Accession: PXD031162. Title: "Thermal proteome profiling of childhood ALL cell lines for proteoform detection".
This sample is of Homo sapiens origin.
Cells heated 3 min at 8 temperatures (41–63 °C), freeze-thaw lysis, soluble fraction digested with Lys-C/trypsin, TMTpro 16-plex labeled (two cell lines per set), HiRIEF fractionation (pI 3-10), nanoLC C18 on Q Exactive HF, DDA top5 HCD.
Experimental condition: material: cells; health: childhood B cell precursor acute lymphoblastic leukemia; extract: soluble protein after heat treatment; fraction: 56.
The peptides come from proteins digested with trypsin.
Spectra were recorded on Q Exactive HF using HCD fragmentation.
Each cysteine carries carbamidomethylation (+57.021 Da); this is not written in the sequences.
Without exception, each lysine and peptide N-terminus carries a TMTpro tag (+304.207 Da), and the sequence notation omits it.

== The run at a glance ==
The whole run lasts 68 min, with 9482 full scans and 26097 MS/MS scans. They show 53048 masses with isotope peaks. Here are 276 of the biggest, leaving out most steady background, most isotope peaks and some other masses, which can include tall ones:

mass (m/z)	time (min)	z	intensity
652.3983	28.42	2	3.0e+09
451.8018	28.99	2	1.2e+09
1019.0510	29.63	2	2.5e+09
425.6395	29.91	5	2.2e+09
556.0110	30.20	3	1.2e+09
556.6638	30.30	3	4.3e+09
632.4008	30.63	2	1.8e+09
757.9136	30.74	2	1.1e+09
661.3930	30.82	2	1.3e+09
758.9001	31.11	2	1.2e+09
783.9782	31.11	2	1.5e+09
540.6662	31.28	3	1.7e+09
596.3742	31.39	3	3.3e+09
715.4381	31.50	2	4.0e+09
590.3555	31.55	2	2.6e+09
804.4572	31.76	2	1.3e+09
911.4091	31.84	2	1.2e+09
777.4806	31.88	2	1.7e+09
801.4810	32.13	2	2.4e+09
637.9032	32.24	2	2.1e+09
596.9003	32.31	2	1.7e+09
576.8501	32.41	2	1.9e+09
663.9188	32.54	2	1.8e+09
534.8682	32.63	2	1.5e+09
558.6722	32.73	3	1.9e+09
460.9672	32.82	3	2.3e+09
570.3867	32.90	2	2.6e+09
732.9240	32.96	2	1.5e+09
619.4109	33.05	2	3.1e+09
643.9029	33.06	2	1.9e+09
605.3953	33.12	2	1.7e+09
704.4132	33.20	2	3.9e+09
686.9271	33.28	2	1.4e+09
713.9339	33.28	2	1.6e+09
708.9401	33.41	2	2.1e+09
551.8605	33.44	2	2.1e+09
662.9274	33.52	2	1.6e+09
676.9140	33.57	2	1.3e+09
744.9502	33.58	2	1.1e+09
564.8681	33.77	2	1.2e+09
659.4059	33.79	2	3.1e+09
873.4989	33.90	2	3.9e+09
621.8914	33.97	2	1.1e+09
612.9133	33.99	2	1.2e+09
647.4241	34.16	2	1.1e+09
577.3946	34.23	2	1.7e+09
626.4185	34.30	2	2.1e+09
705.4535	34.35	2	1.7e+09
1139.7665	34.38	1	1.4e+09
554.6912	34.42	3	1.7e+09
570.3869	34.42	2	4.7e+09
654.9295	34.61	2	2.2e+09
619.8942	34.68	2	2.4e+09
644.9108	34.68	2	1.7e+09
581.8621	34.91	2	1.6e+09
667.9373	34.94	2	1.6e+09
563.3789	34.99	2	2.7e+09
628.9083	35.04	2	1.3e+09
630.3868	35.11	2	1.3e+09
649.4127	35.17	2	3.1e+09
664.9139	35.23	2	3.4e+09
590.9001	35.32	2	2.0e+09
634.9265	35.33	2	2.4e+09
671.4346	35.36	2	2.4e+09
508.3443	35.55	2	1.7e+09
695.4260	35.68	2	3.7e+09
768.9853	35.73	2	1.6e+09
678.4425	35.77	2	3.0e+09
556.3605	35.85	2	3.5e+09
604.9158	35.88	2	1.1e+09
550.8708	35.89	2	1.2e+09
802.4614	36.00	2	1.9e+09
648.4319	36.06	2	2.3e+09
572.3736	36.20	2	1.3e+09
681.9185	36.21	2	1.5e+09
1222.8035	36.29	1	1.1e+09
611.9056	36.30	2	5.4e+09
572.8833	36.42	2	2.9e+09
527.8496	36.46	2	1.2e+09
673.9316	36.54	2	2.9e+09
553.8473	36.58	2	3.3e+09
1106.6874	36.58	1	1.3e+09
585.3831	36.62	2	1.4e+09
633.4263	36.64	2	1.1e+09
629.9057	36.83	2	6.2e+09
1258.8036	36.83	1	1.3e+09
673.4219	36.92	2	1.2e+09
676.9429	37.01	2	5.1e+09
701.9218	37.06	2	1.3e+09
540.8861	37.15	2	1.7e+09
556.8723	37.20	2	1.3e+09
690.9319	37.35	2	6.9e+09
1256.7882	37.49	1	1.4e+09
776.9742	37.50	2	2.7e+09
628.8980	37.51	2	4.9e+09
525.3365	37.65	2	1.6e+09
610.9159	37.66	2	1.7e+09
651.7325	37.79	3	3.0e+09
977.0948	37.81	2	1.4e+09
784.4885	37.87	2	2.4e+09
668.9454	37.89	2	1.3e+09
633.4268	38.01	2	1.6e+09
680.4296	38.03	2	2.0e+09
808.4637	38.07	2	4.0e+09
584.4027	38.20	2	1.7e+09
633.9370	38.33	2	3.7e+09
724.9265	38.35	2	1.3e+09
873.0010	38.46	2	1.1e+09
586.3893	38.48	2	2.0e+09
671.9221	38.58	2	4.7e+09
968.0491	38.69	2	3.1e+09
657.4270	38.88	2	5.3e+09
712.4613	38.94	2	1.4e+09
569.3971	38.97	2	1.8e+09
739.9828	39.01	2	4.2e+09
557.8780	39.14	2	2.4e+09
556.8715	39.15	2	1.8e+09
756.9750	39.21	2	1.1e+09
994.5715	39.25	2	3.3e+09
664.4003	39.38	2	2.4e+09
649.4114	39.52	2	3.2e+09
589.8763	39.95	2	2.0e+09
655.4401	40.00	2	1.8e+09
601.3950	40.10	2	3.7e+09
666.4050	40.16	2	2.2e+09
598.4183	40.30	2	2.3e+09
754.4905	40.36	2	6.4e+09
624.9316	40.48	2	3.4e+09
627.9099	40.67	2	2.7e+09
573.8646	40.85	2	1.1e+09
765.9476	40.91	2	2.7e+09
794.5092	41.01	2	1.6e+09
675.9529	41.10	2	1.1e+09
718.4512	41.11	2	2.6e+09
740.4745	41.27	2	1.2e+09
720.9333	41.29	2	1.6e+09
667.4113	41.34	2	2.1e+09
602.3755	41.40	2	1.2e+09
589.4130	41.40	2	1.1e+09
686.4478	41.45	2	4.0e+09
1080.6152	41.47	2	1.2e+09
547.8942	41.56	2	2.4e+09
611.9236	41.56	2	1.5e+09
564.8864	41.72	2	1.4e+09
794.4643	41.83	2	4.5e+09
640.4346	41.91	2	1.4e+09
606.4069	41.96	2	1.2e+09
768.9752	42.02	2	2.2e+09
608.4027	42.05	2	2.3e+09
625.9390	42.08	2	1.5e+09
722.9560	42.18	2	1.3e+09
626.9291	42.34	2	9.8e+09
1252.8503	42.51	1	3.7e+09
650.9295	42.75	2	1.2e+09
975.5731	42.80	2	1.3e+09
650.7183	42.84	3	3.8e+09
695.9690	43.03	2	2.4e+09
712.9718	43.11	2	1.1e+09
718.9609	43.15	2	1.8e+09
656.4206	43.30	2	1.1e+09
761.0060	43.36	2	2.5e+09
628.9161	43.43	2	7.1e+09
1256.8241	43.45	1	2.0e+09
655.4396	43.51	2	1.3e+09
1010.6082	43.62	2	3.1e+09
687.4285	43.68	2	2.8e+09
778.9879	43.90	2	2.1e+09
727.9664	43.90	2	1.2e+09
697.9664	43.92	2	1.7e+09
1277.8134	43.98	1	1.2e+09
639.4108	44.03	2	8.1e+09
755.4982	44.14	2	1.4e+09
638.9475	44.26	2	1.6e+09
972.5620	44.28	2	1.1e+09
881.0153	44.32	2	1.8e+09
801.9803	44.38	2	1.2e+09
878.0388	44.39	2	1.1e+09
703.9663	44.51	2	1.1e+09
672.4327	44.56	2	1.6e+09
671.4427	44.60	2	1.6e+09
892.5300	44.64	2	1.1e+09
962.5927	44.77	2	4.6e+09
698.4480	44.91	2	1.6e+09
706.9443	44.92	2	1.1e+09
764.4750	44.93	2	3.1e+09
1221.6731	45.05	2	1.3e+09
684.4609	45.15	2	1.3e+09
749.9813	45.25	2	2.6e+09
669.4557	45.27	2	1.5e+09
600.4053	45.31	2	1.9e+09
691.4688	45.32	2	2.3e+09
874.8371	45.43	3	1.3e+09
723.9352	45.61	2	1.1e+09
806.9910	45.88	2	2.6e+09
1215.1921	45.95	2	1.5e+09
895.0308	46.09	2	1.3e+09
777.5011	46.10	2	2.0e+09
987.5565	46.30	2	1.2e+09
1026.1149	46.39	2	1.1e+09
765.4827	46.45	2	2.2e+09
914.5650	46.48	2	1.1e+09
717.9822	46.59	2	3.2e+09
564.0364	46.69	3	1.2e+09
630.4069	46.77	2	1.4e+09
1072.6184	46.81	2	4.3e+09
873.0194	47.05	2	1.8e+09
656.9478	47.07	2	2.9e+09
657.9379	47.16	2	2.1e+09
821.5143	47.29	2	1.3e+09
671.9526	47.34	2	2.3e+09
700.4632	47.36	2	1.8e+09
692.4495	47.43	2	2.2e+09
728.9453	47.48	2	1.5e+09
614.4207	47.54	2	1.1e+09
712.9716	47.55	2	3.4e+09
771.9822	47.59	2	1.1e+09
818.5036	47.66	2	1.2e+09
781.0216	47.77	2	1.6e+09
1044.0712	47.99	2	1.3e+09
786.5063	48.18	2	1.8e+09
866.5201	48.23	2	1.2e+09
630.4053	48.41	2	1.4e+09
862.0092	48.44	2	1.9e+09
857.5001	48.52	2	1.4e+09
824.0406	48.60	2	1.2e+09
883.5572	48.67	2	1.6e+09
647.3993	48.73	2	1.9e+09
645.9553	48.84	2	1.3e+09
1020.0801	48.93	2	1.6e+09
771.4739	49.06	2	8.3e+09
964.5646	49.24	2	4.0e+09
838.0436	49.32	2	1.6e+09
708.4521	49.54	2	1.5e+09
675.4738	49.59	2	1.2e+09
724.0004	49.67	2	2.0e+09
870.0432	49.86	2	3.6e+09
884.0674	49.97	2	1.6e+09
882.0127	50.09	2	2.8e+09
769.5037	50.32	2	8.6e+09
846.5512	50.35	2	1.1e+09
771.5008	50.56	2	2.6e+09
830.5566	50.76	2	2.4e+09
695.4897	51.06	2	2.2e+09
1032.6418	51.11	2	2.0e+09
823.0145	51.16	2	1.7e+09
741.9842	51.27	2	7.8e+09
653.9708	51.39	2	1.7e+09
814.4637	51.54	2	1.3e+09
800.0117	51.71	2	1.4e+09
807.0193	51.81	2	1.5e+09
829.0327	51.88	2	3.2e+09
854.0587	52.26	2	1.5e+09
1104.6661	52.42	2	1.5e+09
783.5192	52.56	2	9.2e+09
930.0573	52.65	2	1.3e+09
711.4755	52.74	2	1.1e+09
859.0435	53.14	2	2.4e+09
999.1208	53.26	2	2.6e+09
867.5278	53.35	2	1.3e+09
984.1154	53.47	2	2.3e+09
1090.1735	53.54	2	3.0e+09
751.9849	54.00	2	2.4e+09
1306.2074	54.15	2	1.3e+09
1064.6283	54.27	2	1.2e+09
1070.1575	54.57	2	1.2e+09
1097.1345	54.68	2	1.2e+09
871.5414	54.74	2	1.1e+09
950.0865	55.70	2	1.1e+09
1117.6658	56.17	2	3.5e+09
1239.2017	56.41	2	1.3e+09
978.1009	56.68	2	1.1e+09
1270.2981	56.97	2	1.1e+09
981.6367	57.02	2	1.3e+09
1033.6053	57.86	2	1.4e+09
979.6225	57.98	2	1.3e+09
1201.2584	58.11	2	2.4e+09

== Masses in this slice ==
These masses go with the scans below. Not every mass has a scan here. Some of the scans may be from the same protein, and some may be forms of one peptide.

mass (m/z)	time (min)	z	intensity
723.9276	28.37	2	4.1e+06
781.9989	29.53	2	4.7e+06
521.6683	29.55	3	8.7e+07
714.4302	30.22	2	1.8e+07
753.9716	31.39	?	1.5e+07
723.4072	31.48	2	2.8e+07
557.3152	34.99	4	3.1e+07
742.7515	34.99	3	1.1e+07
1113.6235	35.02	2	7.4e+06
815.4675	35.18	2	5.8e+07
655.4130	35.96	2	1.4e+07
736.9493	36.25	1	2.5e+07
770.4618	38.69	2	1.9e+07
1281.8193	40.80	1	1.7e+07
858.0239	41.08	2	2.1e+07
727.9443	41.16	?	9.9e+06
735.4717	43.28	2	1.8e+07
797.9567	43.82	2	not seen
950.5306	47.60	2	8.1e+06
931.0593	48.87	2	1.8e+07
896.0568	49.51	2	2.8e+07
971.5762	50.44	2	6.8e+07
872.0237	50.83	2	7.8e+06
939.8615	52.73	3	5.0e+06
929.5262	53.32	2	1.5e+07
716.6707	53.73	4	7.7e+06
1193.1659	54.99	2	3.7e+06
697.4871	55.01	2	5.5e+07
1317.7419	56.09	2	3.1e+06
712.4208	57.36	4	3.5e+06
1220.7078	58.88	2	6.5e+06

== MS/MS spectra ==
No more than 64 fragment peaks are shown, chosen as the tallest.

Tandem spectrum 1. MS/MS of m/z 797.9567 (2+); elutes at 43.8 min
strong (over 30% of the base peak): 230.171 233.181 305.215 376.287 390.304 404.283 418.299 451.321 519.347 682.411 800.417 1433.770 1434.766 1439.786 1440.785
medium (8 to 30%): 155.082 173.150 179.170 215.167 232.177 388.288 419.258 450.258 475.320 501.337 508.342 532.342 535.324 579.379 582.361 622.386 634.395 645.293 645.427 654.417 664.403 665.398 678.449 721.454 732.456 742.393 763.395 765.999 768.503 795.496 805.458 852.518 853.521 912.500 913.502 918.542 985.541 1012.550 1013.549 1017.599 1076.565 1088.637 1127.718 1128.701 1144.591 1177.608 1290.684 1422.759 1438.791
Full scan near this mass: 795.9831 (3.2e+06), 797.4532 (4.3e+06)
Best candidate: LTYLGCMK via the M+1 peak
P(correct): 0.99
Alternative assignments: none close
Explained peaks:
305.215 cleaved tag
390.304 a(1)
418.299 b(1)
451.321 y(1)
501.337 b(2)-18
519.347 b(2)
582.361 y(2)
654.417 a(3)
664.403 b(3)-18
682.411 b(3)
742.393 y(3)
795.496 b(4)
852.518 b(5)
853.521 b(5) iso1
912.500 y(5)
913.502 y(5) iso1
1012.550 b(6)
1013.549 b(6) iso1

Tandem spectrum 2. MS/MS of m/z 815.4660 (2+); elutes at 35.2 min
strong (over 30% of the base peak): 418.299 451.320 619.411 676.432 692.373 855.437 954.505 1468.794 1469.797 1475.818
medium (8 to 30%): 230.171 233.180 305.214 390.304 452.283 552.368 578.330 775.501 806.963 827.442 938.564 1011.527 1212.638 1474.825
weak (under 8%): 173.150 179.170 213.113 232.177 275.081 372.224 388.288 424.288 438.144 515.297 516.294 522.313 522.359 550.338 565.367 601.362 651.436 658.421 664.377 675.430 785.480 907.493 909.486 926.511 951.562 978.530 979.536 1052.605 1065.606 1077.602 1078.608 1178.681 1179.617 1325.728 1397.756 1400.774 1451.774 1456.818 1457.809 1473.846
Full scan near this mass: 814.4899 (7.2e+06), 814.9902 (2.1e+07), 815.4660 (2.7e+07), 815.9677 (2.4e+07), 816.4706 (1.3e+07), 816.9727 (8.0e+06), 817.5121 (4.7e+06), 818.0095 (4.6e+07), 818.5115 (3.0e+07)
Best candidate: ICNYVGPAK
P(correct): 0.99
Alternative assignments: none close
Explained peaks:
275.081 CN internal
305.214 cleaved tag
390.304 a(1)
418.299 b(1)
438.144 CNY internal
451.320 y(1)
522.359 y(2)
550.338 a(2)
578.330 b(2)
619.411 y(3)
658.421 y(4)-18
664.377 a(3)
676.432 y(4)
692.373 b(3)
775.501 y(5)
806.963 precursor-17(2+)
827.442 a(4)
855.437 b(4)
926.511 a(5)
938.564 y(6)
954.505 b(5)
1011.527 b(6)
1052.605 y(7)
1179.617 b(8)
1212.638 y(8)
Probable co-eluting peptide: FINNNAVTK/2 at m/z 814.99, with y(2) 552.368, b(2) 565.367, y(3) 651.436, b(5) 907.493, b(6) 978.530, b(7) 1077.602

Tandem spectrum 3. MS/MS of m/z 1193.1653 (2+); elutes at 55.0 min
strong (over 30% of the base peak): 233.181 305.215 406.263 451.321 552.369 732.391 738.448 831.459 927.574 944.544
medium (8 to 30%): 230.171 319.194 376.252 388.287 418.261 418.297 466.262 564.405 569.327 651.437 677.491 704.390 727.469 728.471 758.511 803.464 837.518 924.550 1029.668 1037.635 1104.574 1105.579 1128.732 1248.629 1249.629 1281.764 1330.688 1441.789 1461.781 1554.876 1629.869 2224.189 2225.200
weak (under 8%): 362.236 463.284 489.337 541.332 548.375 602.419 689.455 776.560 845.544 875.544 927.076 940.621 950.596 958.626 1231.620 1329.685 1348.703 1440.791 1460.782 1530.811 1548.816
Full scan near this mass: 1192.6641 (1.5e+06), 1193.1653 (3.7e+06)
Best candidate: TYYVLCGSVLSVWTK via the M+1 peak
P(correct): 0.99
Alternative assignments: none close
Explained peaks:
305.215 cleaved tag
406.263 b(1)
451.321 y(1)
541.332 a(2)
552.369 y(2)
569.327 b(2)
704.390 a(3)
732.391 b(3)
738.448 y(3)
803.464 a(4)
831.459 b(4)
837.518 y(4)
924.550 y(5)
944.544 b(5)
1037.635 y(6)
1104.574 b(6)
1105.579 b(6) iso1
1248.629 b(8)
1249.629 b(8) iso1
1329.685 b(9)-18
1330.688 b(9)-18 iso1
1440.791 y(10)
1441.789 y(10) iso1
1460.782 b(10)
1461.781 b(10) iso1

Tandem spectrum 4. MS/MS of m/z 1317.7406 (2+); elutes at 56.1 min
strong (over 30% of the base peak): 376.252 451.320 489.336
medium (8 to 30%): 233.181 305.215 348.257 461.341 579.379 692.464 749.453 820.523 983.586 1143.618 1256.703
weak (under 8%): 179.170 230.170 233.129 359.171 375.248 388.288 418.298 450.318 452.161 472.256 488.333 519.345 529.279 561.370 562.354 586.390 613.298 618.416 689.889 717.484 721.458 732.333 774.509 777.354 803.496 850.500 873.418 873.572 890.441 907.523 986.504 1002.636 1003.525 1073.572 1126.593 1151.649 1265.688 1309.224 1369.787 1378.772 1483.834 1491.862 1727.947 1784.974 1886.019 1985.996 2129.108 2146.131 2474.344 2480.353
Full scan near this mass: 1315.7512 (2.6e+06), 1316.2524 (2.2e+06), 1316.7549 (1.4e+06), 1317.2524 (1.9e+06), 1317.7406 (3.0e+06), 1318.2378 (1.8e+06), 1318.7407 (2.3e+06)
Best candidate: AIPYTGPFNLLCYQLQK
P(correct): 0.99
Alternative assignments: none close
Explained peaks:
305.215 cleaved tag
348.257 a(1)
359.171 PFN internal
376.252 b(1)
451.320 y(1)
452.161 CYQ internal
461.341 a(2)
472.256 PFNL internal
489.336 b(2)
561.370 y(2)-18
562.354 y(2)-17
579.379 y(2)
586.390 b(3)
692.464 y(3)
721.458 a(4)
749.453 b(4)
803.496 y(4)-17
820.523 y(4)
850.500 b(5)
907.523 b(6)
983.586 y(5)
1073.572 y(15)(2+)
1126.593 y(6)-17
1143.618 y(6)
1151.649 b(8)
1256.703 y(7)
1265.688 b(9)
1309.224 precursor-17(2+)
1369.787 y(8)
1378.772 b(10)
1483.834 y(9)
1491.862 b(11)
1727.947 y(11)
1784.974 y(12)
1886.019 y(13)
2129.108 y(15)-17
2146.131 y(15)

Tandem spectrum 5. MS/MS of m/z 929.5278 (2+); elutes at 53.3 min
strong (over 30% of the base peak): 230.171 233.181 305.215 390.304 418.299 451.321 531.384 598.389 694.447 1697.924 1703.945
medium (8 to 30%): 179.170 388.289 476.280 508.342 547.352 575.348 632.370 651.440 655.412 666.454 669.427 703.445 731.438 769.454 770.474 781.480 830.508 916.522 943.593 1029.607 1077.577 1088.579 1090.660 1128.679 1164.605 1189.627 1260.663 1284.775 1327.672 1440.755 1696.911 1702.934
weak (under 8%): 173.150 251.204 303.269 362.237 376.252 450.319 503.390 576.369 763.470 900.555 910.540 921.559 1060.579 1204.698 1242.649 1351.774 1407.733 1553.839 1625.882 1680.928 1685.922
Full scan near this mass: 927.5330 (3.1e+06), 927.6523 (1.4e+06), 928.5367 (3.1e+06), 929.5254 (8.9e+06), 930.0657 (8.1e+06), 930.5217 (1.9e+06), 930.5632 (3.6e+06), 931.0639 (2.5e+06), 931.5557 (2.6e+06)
Best candidate: ILYSFCTAFK
P(correct): 0.99
Alternative assignments: none close
Explained peaks:
305.215 cleaved tag
390.304 a(1)
418.299 b(1)
451.321 y(1)
503.390 a(2)
531.384 b(2)
598.389 y(2)
666.454 a(3)
669.427 y(3)
694.447 b(3)
763.470 b(4)-18
770.474 y(4)
781.480 b(4)
910.540 b(5)-18
1060.579 a(6)
1077.577 y(6)
1088.579 b(6)
1164.605 y(7)
1189.627 b(7)
1242.649 b(8)-18
1260.663 b(8)
1327.672 y(8)
1407.733 b(9)
1440.755 y(9)
Probable co-eluting peptide: GNVGVVLFNFGK/2 at m/z 930.06, with b(2) 476.280, y(2) 508.342, b(3) 575.348, b(4) 632.370, y(3) 655.412, b(5) 731.438, y(4) 769.454, b(6) 830.508, y(5) 916.522, b(7) 943.593, y(6) 1029.607, b(8) 1090.660, y(7) 1128.679, b(9) 1204.698, b(10) 1351.774

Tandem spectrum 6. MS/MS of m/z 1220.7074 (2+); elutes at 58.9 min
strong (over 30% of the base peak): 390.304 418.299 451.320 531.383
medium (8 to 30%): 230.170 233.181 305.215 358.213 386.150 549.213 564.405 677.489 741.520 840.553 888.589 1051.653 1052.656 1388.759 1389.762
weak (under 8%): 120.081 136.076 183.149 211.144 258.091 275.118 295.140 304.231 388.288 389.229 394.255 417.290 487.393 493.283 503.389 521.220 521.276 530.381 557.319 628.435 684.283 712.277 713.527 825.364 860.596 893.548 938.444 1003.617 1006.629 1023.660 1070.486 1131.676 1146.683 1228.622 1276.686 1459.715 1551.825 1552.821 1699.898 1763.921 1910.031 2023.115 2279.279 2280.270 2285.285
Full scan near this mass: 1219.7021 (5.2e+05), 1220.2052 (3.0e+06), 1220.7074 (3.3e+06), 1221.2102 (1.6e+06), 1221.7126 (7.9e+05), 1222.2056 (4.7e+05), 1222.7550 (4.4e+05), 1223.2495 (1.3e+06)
Best candidate: ILPLFYPCQYYLLK via the M+1 peak
P(correct): 0.98
Alternative assignments: none close
Explained peaks:
120.081 F immonium
136.076 Y immonium
183.149 LP-28 internal
211.144 LP internal
258.091 PC internal
305.215 cleaved tag
358.213 PLF internal
386.150 PCQ internal
390.304 a(1)
418.299 b(1)
451.320 y(1)
503.389 a(2)
521.276 PLFY internal
531.383 b(2)
549.213 YPCQ internal
564.405 y(2)
628.435 b(3)
677.489 y(3)
712.277 PCQYY internal
713.527 a(4)
741.520 b(4)
825.364 PCQYYL internal
840.553 y(4)
860.596 a(5)
888.589 b(5)
1003.617 y(5)
1023.660 a(6)
1051.653 b(6)
1052.656 b(6) iso1
1131.676 y(6)
1388.759 y(8)
1389.762 y(8) iso1
1551.825 y(9)
1552.821 y(9) iso1

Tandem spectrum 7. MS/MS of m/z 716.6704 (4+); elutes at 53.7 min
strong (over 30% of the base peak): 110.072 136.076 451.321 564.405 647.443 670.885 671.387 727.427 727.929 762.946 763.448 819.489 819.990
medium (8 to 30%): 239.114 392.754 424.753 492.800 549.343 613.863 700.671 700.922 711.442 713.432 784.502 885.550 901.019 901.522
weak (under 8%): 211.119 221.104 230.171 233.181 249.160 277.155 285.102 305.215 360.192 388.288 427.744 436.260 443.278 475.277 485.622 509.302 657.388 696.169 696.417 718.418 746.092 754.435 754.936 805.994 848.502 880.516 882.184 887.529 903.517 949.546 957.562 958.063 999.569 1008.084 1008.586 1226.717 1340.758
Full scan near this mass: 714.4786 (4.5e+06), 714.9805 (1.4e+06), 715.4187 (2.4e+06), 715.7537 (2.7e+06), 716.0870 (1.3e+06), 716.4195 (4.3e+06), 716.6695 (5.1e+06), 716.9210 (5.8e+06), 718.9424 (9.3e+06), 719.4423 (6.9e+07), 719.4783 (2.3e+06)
Best candidate: RPNQALLENIALYLTHM(ox)LK via the M+1 peak
P(correct): 0.95
Alternative assignments: none close
Explained peaks:
110.072 H immonium
136.076 Y immonium
211.119 TH-28 internal
221.104 TH-18 internal
239.114 TH internal
249.160 LY-28 internal
277.155 LY internal
285.102 HM(ox) internal
305.215 cleaved tag
392.754 y(4)-64(2+)
424.753 y(4)(2+)
427.744 b(5)-17(2+)
436.260 b(5)(2+)
443.278 y(5)-64(2+)
451.321 y(1)
475.277 y(5)(2+)
492.800 b(6)(2+)
549.343 b(7)(2+)
564.405 y(2)
613.863 b(8)(2+)
647.443 y(3)-64
670.885 b(9)(2+)
671.387 b(9)(2+) iso1
711.442 y(3)
718.418 b(10)-18(2+)
727.427 b(10)(2+)
727.929 b(10)(2+) iso1
754.435 b(11)-17(2+)
754.936 b(11)-17(2+) iso1
762.946 b(11)(2+)
763.448 b(11)(2+) iso1
784.502 y(4)-64
819.489 b(12)(2+)
819.990 b(12)(2+) iso1
848.502 y(4)
885.550 y(5)-64
901.019 b(13)(2+)
901.522 b(13)(2+) iso1
949.546 y(5)
957.562 b(14)(2+)
958.063 b(14)(2+) iso1
999.569 b(15)-17(2+)
1008.084 b(15)(2+)
1008.586 b(15)(2+) iso1
1226.717 b(8)
1340.758 b(9)

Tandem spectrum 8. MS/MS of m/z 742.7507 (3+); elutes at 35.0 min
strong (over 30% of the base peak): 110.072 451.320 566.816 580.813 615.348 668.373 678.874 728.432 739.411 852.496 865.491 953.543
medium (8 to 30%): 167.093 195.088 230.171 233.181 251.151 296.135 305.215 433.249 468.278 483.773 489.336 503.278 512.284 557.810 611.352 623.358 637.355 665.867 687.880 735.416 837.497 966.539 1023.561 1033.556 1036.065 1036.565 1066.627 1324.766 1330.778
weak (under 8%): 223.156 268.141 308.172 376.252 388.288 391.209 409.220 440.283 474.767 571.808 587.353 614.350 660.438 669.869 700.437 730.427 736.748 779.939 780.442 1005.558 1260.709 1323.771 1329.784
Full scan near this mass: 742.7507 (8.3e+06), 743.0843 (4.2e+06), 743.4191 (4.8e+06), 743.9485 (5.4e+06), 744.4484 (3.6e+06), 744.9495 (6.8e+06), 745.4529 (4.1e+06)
Best candidate: YFLHTGHLTIAGCK
P(correct): 0.99
Alternative assignments: none close
Explained peaks:
110.072 H immonium
167.093 GH-28 internal
195.088 GH internal
223.156 LH-28 internal
251.151 LH internal
296.135 HTG internal
305.215 cleaved tag
308.172 GHL internal
409.220 LHTG internal
433.249 b(4)(2+)
440.283 a(1)
451.320 y(1)
468.278 b(1)
474.767 b(5)-18(2+)
483.773 b(5)(2+)
503.278 b(6)-18(2+)
512.284 b(6)(2+)
571.808 b(7)-18(2+)
580.813 b(7)(2+)
587.353 a(2)
611.352 y(2)
615.348 b(2)
637.355 b(8)(2+)
668.373 y(3)
678.874 b(9)-18(2+)
687.880 b(9)(2+)
700.437 a(3)
728.432 b(3)
735.416 b(10)-18(2+)
736.748 precursor-18(3+)
739.411 y(4)
779.939 b(11)(2+)
780.442 b(11)(2+) iso1
837.497 a(4)
852.496 y(5)
865.491 b(4)
953.543 y(6)
966.539 b(5)
1005.558 b(6)-18
1023.561 b(6)
1066.627 y(7)
1260.709 y(9)

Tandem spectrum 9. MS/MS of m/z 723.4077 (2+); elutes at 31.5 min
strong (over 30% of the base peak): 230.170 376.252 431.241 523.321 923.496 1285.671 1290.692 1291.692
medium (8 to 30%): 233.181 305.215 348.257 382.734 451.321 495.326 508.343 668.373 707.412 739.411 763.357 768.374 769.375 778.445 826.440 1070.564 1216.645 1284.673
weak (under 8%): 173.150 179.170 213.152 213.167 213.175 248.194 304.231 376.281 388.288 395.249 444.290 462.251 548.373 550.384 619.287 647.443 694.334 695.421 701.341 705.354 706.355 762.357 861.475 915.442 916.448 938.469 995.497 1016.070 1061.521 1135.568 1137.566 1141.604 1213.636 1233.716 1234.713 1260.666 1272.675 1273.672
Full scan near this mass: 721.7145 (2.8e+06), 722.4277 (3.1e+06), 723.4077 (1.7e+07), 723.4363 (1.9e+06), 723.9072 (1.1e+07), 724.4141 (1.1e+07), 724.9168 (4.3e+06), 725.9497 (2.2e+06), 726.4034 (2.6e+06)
Best candidate: AFPSACGK
P(correct): 0.99
Alternative assignments: none close
Explained peaks:
305.215 cleaved tag
348.257 a(1)
376.252 b(1)
451.321 y(1)
462.251 y(6)(2+)
495.326 a(2)
508.343 y(2)
523.321 b(2)
668.373 y(3)
707.412 b(4)
739.411 y(4)
778.445 b(5)
826.440 y(5)
923.496 y(6)
938.469 b(6)
995.497 b(7)
1070.564 y(7)

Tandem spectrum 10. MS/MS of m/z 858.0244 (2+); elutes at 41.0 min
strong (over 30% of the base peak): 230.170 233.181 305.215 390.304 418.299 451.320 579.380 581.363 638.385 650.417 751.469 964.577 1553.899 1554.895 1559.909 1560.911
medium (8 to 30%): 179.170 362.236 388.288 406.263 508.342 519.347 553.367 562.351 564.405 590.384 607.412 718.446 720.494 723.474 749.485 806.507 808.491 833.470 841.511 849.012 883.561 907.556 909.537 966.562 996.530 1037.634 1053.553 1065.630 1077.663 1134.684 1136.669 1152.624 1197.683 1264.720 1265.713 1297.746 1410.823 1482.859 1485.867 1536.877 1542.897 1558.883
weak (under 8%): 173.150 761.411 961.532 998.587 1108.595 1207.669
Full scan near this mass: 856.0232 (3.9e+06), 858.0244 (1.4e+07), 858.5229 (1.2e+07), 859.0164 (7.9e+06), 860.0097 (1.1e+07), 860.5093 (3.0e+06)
Best candidate: LYGLGTGVAQK
P(correct): 0.99
Alternative assignments: none close
Explained peaks:
305.215 cleaved tag
390.304 a(1)
418.299 b(1)
451.320 y(1)
553.367 a(2)
562.351 y(2)-17
579.380 y(2)
581.363 b(2)
638.385 b(3)
650.417 y(3)
723.474 a(4)
749.485 y(4)
751.469 b(4)
806.507 y(5)
808.491 b(5)
849.012 precursor-18(2+)
907.556 y(6)
909.537 b(6)
964.577 y(7)
966.562 b(7)
1037.634 a(8)
1065.630 b(8)
1077.663 y(8)
1134.684 y(9)
1136.669 b(9)
1264.720 b(10)
1265.713 b(10) iso1
1297.746 y(10)

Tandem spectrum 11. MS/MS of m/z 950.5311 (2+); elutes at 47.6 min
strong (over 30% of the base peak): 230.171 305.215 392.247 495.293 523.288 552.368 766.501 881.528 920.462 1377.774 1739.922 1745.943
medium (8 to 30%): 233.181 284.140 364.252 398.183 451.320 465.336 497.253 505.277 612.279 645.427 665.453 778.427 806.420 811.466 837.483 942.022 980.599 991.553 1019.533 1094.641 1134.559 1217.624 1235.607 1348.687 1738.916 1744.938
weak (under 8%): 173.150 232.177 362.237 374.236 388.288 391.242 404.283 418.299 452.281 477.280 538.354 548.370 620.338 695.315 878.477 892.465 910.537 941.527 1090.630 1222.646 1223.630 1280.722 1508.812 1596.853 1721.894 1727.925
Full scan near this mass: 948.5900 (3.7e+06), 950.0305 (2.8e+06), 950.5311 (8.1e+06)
Best candidate: no peptide assigned

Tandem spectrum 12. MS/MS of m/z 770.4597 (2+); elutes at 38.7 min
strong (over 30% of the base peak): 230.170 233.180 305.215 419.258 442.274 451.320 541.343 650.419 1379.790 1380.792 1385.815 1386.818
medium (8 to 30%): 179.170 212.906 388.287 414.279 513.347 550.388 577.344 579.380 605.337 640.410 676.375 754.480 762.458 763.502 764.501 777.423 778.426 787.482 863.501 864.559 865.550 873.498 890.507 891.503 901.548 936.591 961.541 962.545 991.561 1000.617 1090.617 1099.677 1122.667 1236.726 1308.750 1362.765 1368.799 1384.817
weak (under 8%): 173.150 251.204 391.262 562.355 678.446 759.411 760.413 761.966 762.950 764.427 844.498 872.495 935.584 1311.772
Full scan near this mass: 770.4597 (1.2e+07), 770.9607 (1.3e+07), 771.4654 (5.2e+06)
Best candidate: NWATLAQK
P(correct): 0.99
Alternative assignments: none close
Explained peaks:
305.215 cleaved tag
391.262 a(1)
419.258 b(1)
451.320 y(1)
562.355 y(2)-17
577.344 a(2)
579.380 y(2)
605.337 b(2)
650.419 y(3)
676.375 b(3)
759.411 b(4)-18
763.502 y(4)
777.423 b(4)
872.495 b(5)-18
890.507 b(5)
935.584 y(6)
961.541 b(6)

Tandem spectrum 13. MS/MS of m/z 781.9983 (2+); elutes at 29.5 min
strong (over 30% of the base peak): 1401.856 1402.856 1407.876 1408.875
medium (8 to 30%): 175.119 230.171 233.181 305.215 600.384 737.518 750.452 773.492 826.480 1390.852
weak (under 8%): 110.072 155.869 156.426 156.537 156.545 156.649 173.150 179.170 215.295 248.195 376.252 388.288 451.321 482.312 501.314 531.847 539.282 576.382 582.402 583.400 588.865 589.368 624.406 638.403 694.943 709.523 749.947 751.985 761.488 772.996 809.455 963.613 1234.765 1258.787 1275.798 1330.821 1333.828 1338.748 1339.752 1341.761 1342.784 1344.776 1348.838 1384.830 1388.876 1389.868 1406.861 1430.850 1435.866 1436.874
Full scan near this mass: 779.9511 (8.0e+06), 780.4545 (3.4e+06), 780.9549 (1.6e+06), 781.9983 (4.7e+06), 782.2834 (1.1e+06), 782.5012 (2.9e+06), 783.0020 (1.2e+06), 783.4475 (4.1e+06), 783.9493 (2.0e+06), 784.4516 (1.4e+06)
Best candidate: KPEVGGVIR
P(correct): 0.98
Alternative assignments: none close
Explained peaks:
175.119 y(1)
305.215 cleaved tag
501.314 y(5)
531.847 b(4)(2+)
539.282 PEVGGV internal
588.865 b(6)(2+)
589.368 b(6)(2+) iso1
600.384 y(6)
638.403 b(7)(2+)
694.943 b(8)(2+)
709.523 a(1)
737.518 b(1)
772.996 precursor-18(2+)
773.492 precursor-17(2+)
809.455 y(8)-17
826.480 y(8)
963.613 b(3)
1275.798 b(7)
1388.876 b(8)
1389.868 b(8) iso1

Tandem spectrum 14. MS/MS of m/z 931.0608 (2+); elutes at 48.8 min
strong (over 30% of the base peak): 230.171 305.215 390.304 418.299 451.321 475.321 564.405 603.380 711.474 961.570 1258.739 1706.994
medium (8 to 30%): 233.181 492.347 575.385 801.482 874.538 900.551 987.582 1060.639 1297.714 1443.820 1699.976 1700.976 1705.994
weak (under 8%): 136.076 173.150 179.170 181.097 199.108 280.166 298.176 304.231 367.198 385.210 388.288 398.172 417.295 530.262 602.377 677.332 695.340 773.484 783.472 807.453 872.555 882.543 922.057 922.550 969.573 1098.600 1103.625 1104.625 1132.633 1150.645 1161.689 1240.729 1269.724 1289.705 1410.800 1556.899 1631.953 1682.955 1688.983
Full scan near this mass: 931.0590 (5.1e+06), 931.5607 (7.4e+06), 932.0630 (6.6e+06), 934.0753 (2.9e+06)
Best candidate: IGQPTVSYFLK
P(correct): 0.99
Alternative assignments: none close
Explained peaks:
136.076 Y immonium
181.097 PT-18 internal
199.108 PT internal
280.166 PTV-18 internal
298.176 PTV internal
305.215 cleaved tag
385.210 PTVS internal
390.304 a(1)
398.172 SYF internal
418.299 b(1)
451.321 y(1)
475.321 b(2)
564.405 y(2)
575.385 a(3)
603.380 b(3)
695.340 PTVSYF internal
711.474 y(3)
773.484 a(5)
783.472 b(5)-18
801.482 b(5)
872.555 a(6)
874.538 y(4)
882.543 b(6)-18
900.551 b(6)
922.057 precursor-18(2+)
922.550 precursor-17(2+)
961.570 y(5)
969.573 b(7)-18
987.582 b(7)
1060.639 y(6)
1132.633 b(8)-18
1150.645 b(8)
1161.689 y(7)
1240.729 y(8)-18
1258.739 y(8)
1269.724 a(9)
1297.714 b(9)
1410.800 b(10)
1443.820 y(10)

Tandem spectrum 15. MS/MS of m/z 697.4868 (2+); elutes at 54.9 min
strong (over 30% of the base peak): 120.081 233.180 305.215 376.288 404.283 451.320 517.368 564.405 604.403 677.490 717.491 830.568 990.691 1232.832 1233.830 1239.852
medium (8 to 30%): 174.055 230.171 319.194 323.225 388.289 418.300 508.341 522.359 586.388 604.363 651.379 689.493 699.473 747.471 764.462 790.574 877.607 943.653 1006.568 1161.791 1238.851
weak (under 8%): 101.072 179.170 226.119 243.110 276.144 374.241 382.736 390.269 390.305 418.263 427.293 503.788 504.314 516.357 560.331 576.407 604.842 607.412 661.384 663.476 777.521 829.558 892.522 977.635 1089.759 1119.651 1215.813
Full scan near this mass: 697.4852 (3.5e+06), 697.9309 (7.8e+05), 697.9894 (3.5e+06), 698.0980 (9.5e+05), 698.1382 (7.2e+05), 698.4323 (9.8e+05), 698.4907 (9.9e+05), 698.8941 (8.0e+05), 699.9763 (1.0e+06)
Best candidate: VLSILLK
P(correct): 0.95
Alternative assignments: none close
Explained peaks:
305.215 cleaved tag
376.288 a(1)
404.283 b(1)
427.293 LSIL internal
451.320 y(1)
517.368 b(2)
564.405 y(2)
576.407 a(3)
586.388 b(3)-18
604.403 b(3)
677.490 y(3)
689.493 a(4)
699.473 b(4)-18
717.491 b(4)
790.574 y(4)
830.568 b(5)
877.607 y(5)
943.653 b(6)
990.691 y(6)

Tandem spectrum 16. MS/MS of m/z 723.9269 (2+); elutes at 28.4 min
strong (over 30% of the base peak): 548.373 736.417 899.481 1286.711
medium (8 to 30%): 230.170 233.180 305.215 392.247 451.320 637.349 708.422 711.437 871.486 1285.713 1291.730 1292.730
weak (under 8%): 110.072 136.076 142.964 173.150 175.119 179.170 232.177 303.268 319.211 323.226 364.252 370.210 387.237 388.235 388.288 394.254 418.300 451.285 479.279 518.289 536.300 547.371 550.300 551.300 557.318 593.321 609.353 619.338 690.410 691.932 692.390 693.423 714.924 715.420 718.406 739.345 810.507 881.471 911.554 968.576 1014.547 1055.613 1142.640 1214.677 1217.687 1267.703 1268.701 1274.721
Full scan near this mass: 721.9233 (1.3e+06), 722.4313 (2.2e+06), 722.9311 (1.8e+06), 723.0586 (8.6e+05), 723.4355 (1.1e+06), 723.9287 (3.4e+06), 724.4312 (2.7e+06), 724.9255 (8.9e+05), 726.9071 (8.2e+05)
Best candidate: SSGTVYPK
P(correct): 0.99
Alternative assignments: none close
Explained peaks:
136.076 Y immonium
305.215 cleaved tag
364.252 a(1)
392.247 b(1)
451.285 a(2)
451.320 y(1)
479.279 b(2)
518.289 b(3)-18
536.300 b(3)
548.373 y(2)
609.353 a(4)
619.338 b(4)-18
637.349 b(4)
693.423 y(3)-18
708.422 a(5)
711.437 y(3)
714.924 precursor-18(2+)
715.420 precursor-17(2+)
718.406 b(5)-18
736.417 b(5)
810.507 y(4)
871.486 a(6)
881.471 b(6)-18
899.481 b(6)
911.554 y(5)
968.576 y(6)
1055.613 y(7)

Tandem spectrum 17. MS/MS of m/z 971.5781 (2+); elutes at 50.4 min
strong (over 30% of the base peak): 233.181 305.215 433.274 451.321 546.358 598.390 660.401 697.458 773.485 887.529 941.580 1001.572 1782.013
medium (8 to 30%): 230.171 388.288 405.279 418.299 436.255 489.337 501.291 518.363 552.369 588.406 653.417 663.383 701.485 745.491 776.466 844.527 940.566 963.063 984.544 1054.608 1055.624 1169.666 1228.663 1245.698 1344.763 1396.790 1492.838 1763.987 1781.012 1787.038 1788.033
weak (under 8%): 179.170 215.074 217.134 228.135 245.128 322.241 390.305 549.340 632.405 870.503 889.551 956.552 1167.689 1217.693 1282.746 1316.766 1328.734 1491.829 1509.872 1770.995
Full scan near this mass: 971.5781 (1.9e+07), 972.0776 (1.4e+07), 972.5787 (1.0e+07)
Best candidate: QININNPFVFK
P(correct): 0.99
Alternative assignments: none close
Explained peaks:
217.134 PF-28 internal
228.135 IN internal
245.128 PF internal
305.215 cleaved tag
405.279 a(1)
433.274 b(1)
451.321 y(1)
518.363 a(2)
546.358 b(2)
598.390 y(2)
632.405 a(3)
660.401 b(3)
697.458 y(3)
745.491 a(4)
773.485 b(4)
844.527 y(4)
870.503 b(5)-17
887.529 b(5)
941.580 y(5)
963.063 precursor-17(2+)
984.544 b(6)-17
1001.572 b(6)
1055.624 y(6)
1169.666 y(7)
1217.693 a(8)
1228.663 b(8)-17
1245.698 b(8)
1282.746 y(8)
1316.766 a(9)
1344.763 b(9)
1396.790 y(9)
1491.829 b(10)
1492.838 y(10)-17
1509.872 y(10)

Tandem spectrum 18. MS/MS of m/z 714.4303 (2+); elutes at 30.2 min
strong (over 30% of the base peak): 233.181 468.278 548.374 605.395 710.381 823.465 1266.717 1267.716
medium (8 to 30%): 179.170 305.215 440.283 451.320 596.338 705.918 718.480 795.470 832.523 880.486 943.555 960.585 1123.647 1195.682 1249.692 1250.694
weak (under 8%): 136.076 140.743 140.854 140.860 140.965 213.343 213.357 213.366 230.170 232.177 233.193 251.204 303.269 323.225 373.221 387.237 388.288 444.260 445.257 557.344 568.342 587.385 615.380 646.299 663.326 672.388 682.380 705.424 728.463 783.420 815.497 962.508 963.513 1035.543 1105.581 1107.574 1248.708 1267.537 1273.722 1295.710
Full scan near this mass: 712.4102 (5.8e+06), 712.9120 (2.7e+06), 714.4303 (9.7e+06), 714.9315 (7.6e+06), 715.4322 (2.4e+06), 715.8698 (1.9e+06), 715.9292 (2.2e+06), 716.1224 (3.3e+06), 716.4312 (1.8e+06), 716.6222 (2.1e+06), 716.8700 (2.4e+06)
Best candidate: YQNIGPK
P(correct): 0.99
Alternative assignments: none close
Explained peaks:
136.076 Y immonium
305.215 cleaved tag
440.283 a(1)
451.320 y(1)
468.278 b(1)
548.374 y(2)
568.342 a(2)
587.385 y(3)-18
596.338 b(2)
605.395 y(3)
682.380 a(3)
705.424 precursor-18(2+)
705.918 precursor-17(2+)
710.381 b(3)
718.480 y(4)
795.470 a(4)
815.497 y(5)-17
823.465 b(4)
832.523 y(5)
880.486 b(5)
943.555 y(6)-17
960.585 y(6)

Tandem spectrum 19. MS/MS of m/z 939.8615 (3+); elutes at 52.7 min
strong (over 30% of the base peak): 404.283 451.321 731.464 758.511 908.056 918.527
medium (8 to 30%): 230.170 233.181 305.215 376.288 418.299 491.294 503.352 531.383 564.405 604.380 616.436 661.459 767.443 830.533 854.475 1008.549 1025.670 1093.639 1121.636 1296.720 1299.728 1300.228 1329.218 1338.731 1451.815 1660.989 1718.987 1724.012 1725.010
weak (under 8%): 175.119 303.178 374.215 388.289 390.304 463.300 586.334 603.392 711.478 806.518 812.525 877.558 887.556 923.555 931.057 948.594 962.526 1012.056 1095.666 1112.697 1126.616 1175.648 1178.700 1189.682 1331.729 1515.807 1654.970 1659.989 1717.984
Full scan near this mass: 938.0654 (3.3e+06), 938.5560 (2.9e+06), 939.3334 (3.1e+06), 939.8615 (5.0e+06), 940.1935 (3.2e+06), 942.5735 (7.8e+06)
Best candidate: VVLDVGSGTGILCM(ox)FAAKAGAR
P(correct): 0.99
Alternative assignments: none close
Explained peaks:
175.119 y(1)
303.178 y(3)
305.215 cleaved tag
374.215 y(4)
376.288 a(1)
404.283 b(1)
503.352 b(2)
616.436 b(3)
731.464 b(4)
806.518 y(5)
812.525 b(5)-18
830.533 b(5)
877.558 y(6)
887.556 b(6)
918.527 precursor-64(3+)
948.594 y(7)
1095.666 y(8)
1178.700 y(9)-64
1189.682 b(10)
1338.731 y(10)-64
1451.815 y(11)-64
1515.807 y(11)

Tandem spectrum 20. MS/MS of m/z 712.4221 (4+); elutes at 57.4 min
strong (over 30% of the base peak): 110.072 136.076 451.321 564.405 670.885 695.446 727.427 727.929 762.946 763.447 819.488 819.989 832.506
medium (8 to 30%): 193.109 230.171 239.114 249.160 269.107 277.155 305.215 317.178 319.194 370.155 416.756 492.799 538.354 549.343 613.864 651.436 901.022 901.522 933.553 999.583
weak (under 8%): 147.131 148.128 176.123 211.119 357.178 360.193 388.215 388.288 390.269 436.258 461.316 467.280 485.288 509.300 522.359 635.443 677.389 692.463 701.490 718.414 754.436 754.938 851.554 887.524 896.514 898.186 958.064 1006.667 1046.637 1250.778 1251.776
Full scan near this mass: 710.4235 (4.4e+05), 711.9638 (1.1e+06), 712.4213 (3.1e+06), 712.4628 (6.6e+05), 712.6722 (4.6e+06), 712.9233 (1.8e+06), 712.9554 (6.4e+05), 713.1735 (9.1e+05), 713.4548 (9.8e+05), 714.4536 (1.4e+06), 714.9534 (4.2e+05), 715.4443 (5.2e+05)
Best candidate: RPNQALLENIALYLTHMLK
P(correct): 0.99
Alternative assignments: none close
Explained peaks:
110.072 H immonium
136.076 Y immonium
211.119 TH-28 internal
239.114 TH internal
249.160 LY-28 internal
269.107 HM internal
277.155 LY internal
305.215 cleaved tag
357.178 LEN internal
370.155 THM internal
416.756 y(4)(2+)
436.258 b(5)(2+)
451.321 y(1)
461.316 b(1)
467.280 y(5)(2+)
492.799 b(6)(2+)
549.343 b(7)(2+)
564.405 y(2)
613.864 b(8)(2+)
670.885 b(9)(2+)
695.446 y(3)
727.427 b(10)(2+)
727.929 b(10)(2+) iso1
754.436 b(11)-17(2+)
754.938 b(11)-17(2+) iso1
762.946 b(11)(2+)
763.447 b(11)(2+) iso1
819.488 b(12)(2+)
819.989 b(12)(2+) iso1
832.506 y(4)
901.022 b(13)(2+)
901.522 b(13)(2+) iso1
933.553 y(5)
1046.637 y(6)

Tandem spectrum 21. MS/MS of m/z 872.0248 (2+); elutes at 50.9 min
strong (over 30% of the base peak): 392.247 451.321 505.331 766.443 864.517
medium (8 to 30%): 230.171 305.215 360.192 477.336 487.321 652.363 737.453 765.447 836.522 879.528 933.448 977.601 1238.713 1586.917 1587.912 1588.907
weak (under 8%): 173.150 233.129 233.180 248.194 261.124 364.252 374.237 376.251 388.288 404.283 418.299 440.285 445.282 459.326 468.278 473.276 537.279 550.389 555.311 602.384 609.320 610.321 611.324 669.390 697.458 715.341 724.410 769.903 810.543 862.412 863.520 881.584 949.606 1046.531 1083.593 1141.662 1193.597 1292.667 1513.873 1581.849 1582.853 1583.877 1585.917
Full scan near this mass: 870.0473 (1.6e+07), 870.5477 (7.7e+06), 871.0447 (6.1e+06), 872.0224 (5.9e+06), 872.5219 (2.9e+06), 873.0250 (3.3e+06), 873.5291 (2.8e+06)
Best candidate: SLPYVLPW(diox)K
P(correct): 0.90
Alternative assignments: none close
Explained peaks:
233.129 PY-28 internal
261.124 PY internal
305.215 cleaved tag
360.192 PYV internal
364.252 a(1)
392.247 b(1)
451.321 y(1)
473.276 LPYV internal
477.336 a(2)
487.321 b(2)-18
505.331 b(2)
602.384 b(3)
652.363 y(2)-17
669.390 y(2)
737.453 a(4)
765.447 b(4)
766.443 y(3)
836.522 a(5)
864.517 b(5)
879.528 y(4)
949.606 a(6)
977.601 b(6)
1141.662 y(6)
1238.713 y(7)

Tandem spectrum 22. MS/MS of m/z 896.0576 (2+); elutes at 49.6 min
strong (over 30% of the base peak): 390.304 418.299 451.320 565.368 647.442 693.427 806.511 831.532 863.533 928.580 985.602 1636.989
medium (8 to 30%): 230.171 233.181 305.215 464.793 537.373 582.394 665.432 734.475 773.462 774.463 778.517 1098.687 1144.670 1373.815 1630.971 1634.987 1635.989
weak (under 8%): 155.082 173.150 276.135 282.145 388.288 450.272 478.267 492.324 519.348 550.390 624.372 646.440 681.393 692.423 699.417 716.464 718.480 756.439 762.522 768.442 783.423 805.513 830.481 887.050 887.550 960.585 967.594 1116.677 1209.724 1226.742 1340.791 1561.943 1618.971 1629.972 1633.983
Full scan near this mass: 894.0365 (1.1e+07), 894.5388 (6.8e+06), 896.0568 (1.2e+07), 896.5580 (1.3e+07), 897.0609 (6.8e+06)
Best candidate: LFQLGPPSPVK
P(correct): 0.99
Alternative assignments: none close
Explained peaks:
155.082 GP internal
276.135 FQ internal
282.145 PPS internal
305.215 cleaved tag
390.304 a(1)
418.299 b(1)
451.320 y(1)
464.793 y(6)(2+)
478.267 PPSPV internal
537.373 a(2)
550.390 y(2)
565.368 b(2)
647.442 y(3)
665.432 a(3)
693.427 b(3)
716.464 y(4)-18
734.475 y(4)
778.517 a(4)
806.511 b(4)
831.532 y(5)
863.533 b(5)
887.050 precursor-18(2+)
887.550 precursor-17(2+)
928.580 y(6)
960.585 b(6)
967.594 y(7)-18
985.602 y(7)
1098.687 y(8)
1116.677 a(8)
1144.670 b(8)
1209.724 y(9)-17
1226.742 y(9)
1340.791 b(10)
1373.815 y(10)

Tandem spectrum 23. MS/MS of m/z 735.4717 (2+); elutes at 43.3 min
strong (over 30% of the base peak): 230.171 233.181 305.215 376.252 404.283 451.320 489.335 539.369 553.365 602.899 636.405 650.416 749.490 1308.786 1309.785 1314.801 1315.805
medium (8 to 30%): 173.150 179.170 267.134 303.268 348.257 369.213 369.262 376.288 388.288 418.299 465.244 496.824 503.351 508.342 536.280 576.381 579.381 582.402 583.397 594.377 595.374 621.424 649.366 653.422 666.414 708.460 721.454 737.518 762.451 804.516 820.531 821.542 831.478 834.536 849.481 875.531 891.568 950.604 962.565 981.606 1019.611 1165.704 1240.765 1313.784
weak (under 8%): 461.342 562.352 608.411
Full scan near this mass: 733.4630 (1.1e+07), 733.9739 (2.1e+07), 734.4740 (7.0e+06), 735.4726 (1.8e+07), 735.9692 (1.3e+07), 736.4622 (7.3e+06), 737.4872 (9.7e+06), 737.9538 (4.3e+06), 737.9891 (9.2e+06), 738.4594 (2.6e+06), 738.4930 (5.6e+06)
Best candidate: AIFLAAQK
P(correct): 0.99
Alternative assignments: none close
Explained peaks:
305.215 cleaved tag
348.257 a(1)
376.252 b(1)
451.320 y(1)
461.342 a(2)
489.335 b(2)
562.352 y(2)-17
579.381 y(2)
608.411 a(3)
636.405 b(3)
650.416 y(3)
721.454 y(4)
749.490 b(4)
820.531 b(5)
834.536 y(5)
891.568 b(6)
981.606 y(6)

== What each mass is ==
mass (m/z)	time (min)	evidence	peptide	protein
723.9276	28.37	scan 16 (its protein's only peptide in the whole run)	SSGTVYPK	CD2AP (rests on one peptide)
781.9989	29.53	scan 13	KPEVGGVIR	MRPL11
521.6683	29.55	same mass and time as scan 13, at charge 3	KPEVGGVIR	MRPL11
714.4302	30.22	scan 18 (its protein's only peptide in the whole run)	YQNIGPK	AOX1 (rests on one peptide)
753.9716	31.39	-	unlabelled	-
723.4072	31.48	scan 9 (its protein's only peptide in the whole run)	AFPSACGK	PCK2 (or a close relative) (rests on one peptide)
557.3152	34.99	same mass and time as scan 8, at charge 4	YFLHTGHLTIAGCK	CARS1
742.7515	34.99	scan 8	YFLHTGHLTIAGCK	CARS1
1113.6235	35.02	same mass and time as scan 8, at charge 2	YFLHTGHLTIAGCK	CARS1
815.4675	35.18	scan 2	ICNYVGPAK	NFKB1
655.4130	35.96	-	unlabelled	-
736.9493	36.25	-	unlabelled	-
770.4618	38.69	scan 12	NWATLAQK	NFKB1
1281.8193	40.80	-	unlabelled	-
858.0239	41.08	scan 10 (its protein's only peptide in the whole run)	LYGLGTGVAQK	CNOT8 (rests on one peptide)
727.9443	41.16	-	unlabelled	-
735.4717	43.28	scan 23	AIFLAAQK	MRPL11
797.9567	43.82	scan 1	LTYLGCMK via the M+1 peak	RABGAP1L
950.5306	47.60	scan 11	unlabelled	-
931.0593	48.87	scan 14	IGQPTVSYFLK	MRPL11
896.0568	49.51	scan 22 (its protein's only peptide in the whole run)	LFQLGPPSPVK	PTTG1 (or a close relative) (rests on one peptide)
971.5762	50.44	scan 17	QININNPFVFK	CPSF3
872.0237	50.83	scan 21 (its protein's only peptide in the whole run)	SLPYVLPW(diox)K	GTSF1 (rests on one peptide)
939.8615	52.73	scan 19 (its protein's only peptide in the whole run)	VVLDVGSGTGILCM(ox)FAAKAGAR	PRMT1 (rests on one peptide)
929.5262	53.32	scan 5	ILYSFCTAFK	RABGAP1L
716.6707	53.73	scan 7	RPNQALLENIALYLTHM(ox)LK via the M+1 peak	CARS1
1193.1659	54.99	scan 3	TYYVLCGSVLSVWTK via the M+1 peak	SBNO1
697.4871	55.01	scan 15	VLSILLK	NFKB1 (or a close relative)
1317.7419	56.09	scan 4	AIPYTGPFNLLCYQLQK	CPSF3
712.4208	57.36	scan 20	RPNQALLENIALYLTHMLK	CARS1
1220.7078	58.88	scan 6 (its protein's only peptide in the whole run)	ILPLFYPCQYYLLK via the M+1 peak	EPG5 (rests on one peptide)

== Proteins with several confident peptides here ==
- Scans 1 and 5: 2 peptides of Rab GTPase-activating protein 1-like (RABGAP1L, Q5R372). These scans cover residues 134-141 and 243-252 of its 815 residues.
- Scans 2, 12 and 15: 3 peptides of Nuclear factor NF-kappa-B p105 subunit (NFKB1, P19838). These scans cover residues 86-94, 630-636 and 831-838 of its 968 residues. 1 of the peptides could also come from a close relative.
- Scans 4 and 17: 2 peptides of Cleavage and polyadenylation specificity factor subunit 3 (CPSF3, Q9UKF6). These scans cover residues 296-306 and 516-532 of its 684 residues.
- Scans 7, 8 and 20: 2 peptides of Cysteine--tRNA ligase, cytoplasmic (CARS1, P49589). These scans cover residues 393-406 and 538-556 of its 748 residues.
- Scans 13, 14 and 23: 3 peptides of Large ribosomal subunit protein uL11m (MRPL11, Q9Y3B7). These scans cover residues 13-21, 82-92 and 172-179 of its 192 residues.